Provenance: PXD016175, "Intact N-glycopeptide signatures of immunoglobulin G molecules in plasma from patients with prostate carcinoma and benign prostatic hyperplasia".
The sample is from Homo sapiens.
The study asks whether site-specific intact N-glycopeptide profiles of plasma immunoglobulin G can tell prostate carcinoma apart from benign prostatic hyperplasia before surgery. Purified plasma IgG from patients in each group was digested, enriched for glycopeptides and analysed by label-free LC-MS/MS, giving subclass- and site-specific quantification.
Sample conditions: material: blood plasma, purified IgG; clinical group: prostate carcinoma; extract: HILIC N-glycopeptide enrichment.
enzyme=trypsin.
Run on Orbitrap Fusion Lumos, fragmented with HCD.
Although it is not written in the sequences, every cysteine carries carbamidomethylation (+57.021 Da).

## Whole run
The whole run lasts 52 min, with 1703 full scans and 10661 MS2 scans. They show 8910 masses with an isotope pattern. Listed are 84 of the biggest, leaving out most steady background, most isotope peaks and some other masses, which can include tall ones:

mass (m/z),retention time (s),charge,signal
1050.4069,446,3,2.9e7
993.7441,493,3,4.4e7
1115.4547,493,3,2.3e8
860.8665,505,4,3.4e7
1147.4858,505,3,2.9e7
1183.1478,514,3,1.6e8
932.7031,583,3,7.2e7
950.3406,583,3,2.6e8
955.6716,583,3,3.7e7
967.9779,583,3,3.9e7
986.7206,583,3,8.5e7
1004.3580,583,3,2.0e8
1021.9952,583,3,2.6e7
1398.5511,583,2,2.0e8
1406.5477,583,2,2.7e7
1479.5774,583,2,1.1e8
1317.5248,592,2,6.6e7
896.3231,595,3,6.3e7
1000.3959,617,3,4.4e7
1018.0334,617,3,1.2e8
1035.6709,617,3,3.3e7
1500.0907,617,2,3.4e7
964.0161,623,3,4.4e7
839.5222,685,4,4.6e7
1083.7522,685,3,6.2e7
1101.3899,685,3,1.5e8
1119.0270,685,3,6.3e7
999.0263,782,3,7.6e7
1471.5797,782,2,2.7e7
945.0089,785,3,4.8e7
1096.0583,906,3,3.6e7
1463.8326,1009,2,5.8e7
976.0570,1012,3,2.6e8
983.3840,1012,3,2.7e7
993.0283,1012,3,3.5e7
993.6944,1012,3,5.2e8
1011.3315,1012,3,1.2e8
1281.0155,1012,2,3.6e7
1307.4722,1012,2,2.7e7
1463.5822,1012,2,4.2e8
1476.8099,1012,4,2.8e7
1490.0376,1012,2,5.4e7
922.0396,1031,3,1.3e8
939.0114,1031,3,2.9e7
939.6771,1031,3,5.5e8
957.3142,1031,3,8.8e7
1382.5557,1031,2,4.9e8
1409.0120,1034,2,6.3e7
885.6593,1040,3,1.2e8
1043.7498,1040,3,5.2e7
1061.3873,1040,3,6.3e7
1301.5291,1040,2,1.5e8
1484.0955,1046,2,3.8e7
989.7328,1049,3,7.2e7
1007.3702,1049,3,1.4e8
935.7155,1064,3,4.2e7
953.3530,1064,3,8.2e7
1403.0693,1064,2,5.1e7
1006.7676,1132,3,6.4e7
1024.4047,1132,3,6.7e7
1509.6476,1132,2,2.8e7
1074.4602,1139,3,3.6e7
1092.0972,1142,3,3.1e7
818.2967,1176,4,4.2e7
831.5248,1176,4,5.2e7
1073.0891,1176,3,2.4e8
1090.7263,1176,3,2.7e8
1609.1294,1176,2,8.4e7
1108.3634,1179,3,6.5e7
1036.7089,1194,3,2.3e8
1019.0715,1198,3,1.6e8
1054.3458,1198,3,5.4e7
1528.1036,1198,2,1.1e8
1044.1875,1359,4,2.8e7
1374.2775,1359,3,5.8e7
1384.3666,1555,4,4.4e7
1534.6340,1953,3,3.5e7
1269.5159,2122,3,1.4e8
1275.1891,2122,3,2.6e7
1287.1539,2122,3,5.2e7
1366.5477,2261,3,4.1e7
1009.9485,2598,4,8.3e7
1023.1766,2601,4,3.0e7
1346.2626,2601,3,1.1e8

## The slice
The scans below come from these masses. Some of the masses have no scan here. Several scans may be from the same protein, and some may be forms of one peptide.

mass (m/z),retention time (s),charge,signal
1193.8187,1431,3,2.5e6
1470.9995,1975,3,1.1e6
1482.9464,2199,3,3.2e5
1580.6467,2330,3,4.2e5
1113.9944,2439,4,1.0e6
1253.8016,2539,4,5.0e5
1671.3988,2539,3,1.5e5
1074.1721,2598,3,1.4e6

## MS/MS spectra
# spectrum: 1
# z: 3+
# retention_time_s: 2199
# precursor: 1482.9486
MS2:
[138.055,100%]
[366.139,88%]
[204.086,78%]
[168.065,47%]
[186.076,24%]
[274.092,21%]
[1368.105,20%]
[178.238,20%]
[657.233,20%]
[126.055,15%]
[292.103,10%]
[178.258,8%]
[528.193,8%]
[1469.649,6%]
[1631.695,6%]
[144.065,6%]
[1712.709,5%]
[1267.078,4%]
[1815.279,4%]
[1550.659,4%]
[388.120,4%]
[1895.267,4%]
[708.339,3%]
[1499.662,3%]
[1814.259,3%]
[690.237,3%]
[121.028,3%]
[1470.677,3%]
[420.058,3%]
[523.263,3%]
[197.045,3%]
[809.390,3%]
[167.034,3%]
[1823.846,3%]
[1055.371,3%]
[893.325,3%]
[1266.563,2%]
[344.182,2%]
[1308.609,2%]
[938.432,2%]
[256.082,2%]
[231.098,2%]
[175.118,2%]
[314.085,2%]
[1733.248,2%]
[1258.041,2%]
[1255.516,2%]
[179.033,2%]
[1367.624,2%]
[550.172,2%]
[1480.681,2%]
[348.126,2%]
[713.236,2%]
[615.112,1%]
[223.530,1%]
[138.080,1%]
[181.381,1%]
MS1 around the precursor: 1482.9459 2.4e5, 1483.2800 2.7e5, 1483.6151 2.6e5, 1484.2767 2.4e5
Assigned peaks: no ion series assigned
Candidates: no confident match

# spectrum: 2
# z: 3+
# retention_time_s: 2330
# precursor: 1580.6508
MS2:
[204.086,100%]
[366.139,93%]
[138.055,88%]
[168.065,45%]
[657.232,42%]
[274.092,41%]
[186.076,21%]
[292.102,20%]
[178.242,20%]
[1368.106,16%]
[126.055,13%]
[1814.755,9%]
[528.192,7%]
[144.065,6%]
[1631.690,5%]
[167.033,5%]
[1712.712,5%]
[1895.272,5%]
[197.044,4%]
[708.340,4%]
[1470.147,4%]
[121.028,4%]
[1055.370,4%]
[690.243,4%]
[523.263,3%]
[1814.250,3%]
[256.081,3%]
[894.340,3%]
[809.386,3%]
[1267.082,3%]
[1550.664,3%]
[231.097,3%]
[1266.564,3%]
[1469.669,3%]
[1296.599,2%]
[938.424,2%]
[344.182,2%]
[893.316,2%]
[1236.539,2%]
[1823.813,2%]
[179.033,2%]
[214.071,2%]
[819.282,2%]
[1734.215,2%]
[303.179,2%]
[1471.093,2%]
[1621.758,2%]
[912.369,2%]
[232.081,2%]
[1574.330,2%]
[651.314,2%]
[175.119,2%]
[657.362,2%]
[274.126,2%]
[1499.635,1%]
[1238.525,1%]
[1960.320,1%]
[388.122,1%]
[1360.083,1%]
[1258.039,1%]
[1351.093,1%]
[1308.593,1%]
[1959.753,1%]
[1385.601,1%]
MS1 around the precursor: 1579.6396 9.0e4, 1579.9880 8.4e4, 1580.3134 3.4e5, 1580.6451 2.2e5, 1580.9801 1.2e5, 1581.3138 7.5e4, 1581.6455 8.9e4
Assigned peaks: oxonium HexNAc fragment = 138.055, oxonium HexNAc fragment = 144.065, oxonium HexNAc-2H2O = 168.065, y1 = 175.119, oxonium HexNAc-H2O = 186.076, oxonium HexNAc = 204.086, b2 = 231.097, oxonium NeuAc-H2O = 274.092, oxonium NeuAc = 292.102, y2 = 303.179, b3 = 344.182, oxonium HexHexNAc = 366.139, y4 = 523.263, oxonium Hex2HexNAc = 528.192, y5 = 651.314, oxonium HexHexNAcNeuAc = 657.232, y6 = 708.340, y7 = 809.386, b8 = 912.369, y8 = 938.424, b12 = 1236.539, Y0++ = 1266.564, y11 = 1296.599, Y1++ = 1368.106, Y2++ = 1469.669, Y3++ = 1550.664, Y4++ = 1631.690, Y5++ = 1712.712
Candidates:
* TELFSSSCPGGIMLNETGQGYQR carrying about 2206 Da of N-glycan of unsettled composition, taking the precursor as the M+2 isotope peak: high
From: Apolipoprotein M (APOM, O95445)

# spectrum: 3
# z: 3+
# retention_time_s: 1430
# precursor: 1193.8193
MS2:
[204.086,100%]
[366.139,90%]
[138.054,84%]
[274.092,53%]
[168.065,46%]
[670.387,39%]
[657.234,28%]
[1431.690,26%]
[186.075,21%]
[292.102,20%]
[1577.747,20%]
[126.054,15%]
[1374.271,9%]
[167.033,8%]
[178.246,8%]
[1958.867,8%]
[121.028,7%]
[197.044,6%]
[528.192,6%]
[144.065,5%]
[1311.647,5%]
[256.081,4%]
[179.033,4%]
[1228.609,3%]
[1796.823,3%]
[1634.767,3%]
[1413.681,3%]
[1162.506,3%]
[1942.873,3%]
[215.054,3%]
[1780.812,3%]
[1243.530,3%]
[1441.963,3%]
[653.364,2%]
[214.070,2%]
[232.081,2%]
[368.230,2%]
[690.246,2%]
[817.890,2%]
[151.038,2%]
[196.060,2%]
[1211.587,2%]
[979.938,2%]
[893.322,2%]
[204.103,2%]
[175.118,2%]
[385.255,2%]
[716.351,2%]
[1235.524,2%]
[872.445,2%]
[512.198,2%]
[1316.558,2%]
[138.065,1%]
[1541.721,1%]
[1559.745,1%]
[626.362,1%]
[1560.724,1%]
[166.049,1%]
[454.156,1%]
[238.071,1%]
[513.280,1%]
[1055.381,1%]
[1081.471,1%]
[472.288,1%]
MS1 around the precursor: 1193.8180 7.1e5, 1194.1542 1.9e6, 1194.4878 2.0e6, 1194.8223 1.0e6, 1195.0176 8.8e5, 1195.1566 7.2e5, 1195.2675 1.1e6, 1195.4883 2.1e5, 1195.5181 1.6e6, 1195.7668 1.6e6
Assigned peaks: oxonium HexNAc fragment = 138.054, oxonium HexNAc fragment = 144.065, oxonium HexNAc-2H2O = 168.065, y1 = 175.118, oxonium HexNAc-H2O = 186.075, oxonium HexNAc = 204.086, oxonium NeuAc-H2O = 274.092, oxonium NeuAc = 292.102, oxonium HexHexNAc = 366.139, y3-NH3 = 368.230, y3 = 385.255, y4 = 472.288, oxonium HexHexNAcFuc = 512.198, oxonium Hex2HexNAc = 528.192, y6-NH3 = 653.364, oxonium HexHexNAcNeuAc = 657.234, y6 = 670.387, Y1++ = 716.351, Y2++ = 817.890, y8 = 872.445, Y4++ = 979.938, Y0 = 1228.609, Y1 = 1431.690, Y1+Fuc = 1577.747, Y2 = 1634.767, Y3 = 1796.823, Y4 = 1958.867
Candidates:
* EN[+2350.8304]ISDPTSPLR: high
From: Immunoglobulin J chain (JCHAIN, P01591)

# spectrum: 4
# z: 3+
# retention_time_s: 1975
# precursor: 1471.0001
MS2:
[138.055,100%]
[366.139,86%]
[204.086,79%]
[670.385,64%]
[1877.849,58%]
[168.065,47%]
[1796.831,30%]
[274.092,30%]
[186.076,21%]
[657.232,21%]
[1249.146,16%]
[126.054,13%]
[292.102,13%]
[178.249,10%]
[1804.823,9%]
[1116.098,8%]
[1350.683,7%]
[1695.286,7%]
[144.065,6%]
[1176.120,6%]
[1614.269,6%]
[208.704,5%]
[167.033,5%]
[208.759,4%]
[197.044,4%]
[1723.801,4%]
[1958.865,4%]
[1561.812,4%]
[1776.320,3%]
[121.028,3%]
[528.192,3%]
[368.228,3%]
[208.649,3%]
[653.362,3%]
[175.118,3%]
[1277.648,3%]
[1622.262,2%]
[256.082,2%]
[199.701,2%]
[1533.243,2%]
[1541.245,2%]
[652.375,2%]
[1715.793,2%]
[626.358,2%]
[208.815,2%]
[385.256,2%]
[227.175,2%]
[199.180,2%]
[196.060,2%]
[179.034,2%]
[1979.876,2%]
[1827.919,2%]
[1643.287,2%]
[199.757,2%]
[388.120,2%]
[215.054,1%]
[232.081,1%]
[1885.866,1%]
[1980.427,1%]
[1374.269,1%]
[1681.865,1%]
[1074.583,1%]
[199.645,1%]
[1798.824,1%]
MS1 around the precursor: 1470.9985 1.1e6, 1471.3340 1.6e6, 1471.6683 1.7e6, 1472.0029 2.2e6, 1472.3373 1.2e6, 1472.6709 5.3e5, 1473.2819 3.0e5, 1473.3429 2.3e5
Assigned peaks: oxonium HexNAc fragment = 138.055, oxonium HexNAc fragment = 144.065, oxonium HexNAc-2H2O = 168.065, y1 = 175.118, oxonium HexNAc-H2O = 186.076, a2 = 199.180, oxonium HexNAc = 204.086, b2 = 227.175, oxonium NeuAc-H2O = 274.092, oxonium NeuAc = 292.102, oxonium HexHexNAc = 366.139, y3-NH3 = 368.228, y3 = 385.256, oxonium Hex2HexNAc = 528.192, y6-H2O = 652.375, y6-NH3 = 653.362, oxonium HexHexNAcNeuAc = 657.232, y6 = 670.385, Y0++ = 1074.583, Y1++ = 1176.120, Y1+Fuc++ = 1249.146, Y2++ = 1277.648, Y2+Fuc++ = 1350.683
Candidates:
* IIVPLNNREN[+2262.8143]ISDPTSPLR: high
From: Immunoglobulin J chain (JCHAIN, P01591)

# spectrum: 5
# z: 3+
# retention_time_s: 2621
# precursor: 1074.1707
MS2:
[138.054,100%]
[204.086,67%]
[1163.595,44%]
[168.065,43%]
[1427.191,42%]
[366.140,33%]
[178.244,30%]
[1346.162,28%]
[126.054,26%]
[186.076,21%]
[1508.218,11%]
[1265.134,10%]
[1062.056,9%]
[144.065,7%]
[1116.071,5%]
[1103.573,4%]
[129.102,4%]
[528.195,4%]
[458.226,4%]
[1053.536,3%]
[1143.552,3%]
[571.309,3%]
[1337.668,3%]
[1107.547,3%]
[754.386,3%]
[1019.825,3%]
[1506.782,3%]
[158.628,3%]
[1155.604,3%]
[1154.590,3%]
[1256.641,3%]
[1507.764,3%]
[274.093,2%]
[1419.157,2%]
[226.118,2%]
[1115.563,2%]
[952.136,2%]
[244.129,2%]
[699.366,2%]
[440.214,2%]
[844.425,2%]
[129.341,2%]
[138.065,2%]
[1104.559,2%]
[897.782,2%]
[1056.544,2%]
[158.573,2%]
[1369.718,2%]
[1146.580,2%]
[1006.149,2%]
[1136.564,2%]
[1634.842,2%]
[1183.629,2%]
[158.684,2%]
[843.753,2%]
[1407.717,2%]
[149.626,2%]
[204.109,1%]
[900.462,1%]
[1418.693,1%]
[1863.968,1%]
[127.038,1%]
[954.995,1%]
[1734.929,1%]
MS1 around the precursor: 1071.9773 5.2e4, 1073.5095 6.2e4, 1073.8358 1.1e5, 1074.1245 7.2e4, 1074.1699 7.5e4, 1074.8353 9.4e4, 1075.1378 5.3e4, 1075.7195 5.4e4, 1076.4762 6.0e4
Assigned peaks: y1-H2O = 129.102, oxonium HexNAc fragment = 138.054, oxonium HexNAc fragment = 144.065, oxonium HexNAc-2H2O = 168.065, oxonium HexNAc-H2O = 186.076, oxonium HexNAc = 204.086, y2-NH3 = 244.129, oxonium HexHexNAc = 366.140, b4-H2O = 440.214, b4 = 458.226, oxonium Hex2HexNAc = 528.195, b5 = 571.309, b6 = 699.366, y6 = 754.386, Y2+++ = 843.753, Y3+++ = 897.782, Y0++ = 1062.056, a10 = 1115.563, b10 = 1143.552, Y1++ = 1163.595, b11 = 1256.641, Y2++ = 1265.134, Y3++ = 1346.162, b12 = 1369.718, y12-NH3 = 1407.717, Y4++ = 1427.191, b13 = 1506.782, Y5++ = 1508.218, b14 = 1634.842
Candidates:
* VDKDLQSLEDILHQVENK plus an N-glycan near 1095 Da; its composition is open, taking the precursor as the M+2 isotope peak: high
From: Fibrinogen gamma chain (FGG, P02679)

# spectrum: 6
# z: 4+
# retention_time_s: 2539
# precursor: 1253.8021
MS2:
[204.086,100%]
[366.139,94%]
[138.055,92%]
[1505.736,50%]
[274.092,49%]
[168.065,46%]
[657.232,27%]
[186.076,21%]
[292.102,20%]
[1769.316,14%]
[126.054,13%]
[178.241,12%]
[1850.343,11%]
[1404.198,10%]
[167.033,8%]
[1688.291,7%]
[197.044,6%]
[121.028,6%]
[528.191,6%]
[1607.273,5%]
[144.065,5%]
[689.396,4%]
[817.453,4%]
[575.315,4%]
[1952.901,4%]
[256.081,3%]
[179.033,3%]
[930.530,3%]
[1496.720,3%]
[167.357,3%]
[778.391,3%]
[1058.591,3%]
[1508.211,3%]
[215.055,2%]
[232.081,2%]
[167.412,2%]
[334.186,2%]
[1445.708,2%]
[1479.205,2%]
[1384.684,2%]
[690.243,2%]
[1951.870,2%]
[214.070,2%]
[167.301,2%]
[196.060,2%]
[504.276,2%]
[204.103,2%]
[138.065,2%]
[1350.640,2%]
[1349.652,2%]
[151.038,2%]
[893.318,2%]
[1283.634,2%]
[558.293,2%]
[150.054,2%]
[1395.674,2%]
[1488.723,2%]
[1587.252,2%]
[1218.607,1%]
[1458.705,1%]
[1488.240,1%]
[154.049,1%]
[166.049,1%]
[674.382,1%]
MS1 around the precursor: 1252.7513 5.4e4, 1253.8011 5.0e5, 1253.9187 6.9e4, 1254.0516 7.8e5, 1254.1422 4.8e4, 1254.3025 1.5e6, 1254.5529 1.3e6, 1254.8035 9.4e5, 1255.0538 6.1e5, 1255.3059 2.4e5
Assigned peaks: oxonium HexNAc fragment = 138.055, oxonium HexNAc fragment = 144.065, oxonium HexNAc-2H2O = 168.065, oxonium HexNAc-H2O = 186.076, oxonium HexNAc = 204.086, oxonium NeuAc-H2O = 274.092, oxonium NeuAc = 292.102, int(PVH) = 334.186, oxonium HexHexNAc = 366.139, y5 = 504.276, oxonium Hex2HexNAc = 528.191, b5-H2O = 558.293, y6 = 575.315, oxonium HexHexNAcNeuAc = 657.232, y7 = 674.382, b6 = 689.396, b7 = 817.453, b8 = 930.530, b9 = 1058.591, b10 = 1218.607, b11 = 1349.652, Y0++ = 1404.198, Y1++ = 1505.736, Y2++ = 1607.273, Y3++ = 1688.291, Y4++ = 1769.316, Y5++ = 1850.343
Candidates:
* LEPVHLQLQCMSQEQLAQVAAN[+2204.7724]ATK: high
From: N-acetylmuramoyl-L-alanine amidase (PGLYRP2, Q96PD5)

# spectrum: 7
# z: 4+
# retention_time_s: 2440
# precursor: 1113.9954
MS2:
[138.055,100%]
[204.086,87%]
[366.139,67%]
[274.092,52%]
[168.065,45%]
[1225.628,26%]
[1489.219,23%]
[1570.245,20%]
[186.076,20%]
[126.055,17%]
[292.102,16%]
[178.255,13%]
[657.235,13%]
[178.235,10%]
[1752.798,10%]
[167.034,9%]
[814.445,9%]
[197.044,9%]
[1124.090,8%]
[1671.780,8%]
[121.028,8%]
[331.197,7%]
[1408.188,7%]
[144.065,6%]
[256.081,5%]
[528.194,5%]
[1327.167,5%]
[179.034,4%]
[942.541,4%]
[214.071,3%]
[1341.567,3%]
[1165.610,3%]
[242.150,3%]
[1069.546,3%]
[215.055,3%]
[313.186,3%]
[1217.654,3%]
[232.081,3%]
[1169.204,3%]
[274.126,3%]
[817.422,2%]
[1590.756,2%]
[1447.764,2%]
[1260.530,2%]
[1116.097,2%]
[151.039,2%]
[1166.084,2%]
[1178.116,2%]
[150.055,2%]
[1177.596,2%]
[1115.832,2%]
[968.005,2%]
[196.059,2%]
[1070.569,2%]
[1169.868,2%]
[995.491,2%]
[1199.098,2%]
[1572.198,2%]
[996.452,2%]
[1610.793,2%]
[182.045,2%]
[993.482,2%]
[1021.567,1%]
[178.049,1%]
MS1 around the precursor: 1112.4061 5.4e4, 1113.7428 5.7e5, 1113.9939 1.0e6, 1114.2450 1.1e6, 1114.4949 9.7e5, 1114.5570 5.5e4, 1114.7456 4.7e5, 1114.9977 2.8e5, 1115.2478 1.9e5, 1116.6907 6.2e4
Assigned peaks: oxonium HexNAc fragment = 138.055, oxonium HexNAc fragment = 144.065, oxonium HexNAc-2H2O = 168.065, oxonium HexNAc-H2O = 186.076, oxonium HexNAc = 204.086, b2 = 242.150, oxonium NeuAc-H2O = 274.092, oxonium NeuAc = 292.102, b3 = 313.186, y3 = 331.197, oxonium HexHexNAc = 366.139, oxonium Hex2HexNAc = 528.194, oxonium HexHexNAcNeuAc = 657.235, y7 = 814.445, Y1+++ = 817.422, y8 = 942.541, y16++ = 968.005, Y0++ = 1124.090, b10 = 1177.596, y10 = 1217.654, Y1++ = 1225.628, Y2++ = 1327.167, Y3++ = 1408.188, y12 = 1447.764, Y4++ = 1489.219, Y5++ = 1570.245, y13 = 1610.793
Candidates:
* LQAPLN[+2204.7724]YTEFQKPICLPSK at M+1: high
From: Plasma kallikrein (KLKB1, P03952)

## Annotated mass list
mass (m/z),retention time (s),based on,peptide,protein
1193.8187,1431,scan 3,EN[+2350.8304]ISDPTSPLR,JCHAIN
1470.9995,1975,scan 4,IIVPLNNREN[+2262.8143]ISDPTSPLR,JCHAIN
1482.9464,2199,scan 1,unlabelled,-
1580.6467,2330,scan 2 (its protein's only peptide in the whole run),"TELFSSSCPGGIMLNETGQGYQR with an N-glycan of about 2206 Da, composition not settled, taking the precursor as the M+2 isotope peak",APOM (rests on one peptide)
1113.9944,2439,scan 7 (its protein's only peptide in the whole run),LQAPLN[+2204.7724]YTEFQKPICLPSK at M+1,KLKB1 (rests on one peptide)
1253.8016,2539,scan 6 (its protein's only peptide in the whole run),LEPVHLQLQCMSQEQLAQVAAN[+2204.7724]ATK,PGLYRP2 (rests on one peptide)
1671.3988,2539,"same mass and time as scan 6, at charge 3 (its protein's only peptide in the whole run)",LEPVHLQLQCMSQEQLAQVAAN[+2204.7724]ATK,PGLYRP2 (rests on one peptide)
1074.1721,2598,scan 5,"VDKDLQSLEDILHQVENK, glycosylated (about 1095 Da of glycan, composition uncertain), taking the precursor as the M+2 isotope peak",FGG

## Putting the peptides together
- Scans 3 and 4: 2 peptides of Immunoglobulin J chain (JCHAIN, P01591). These scans cover residues 62-80 of its 159 residues.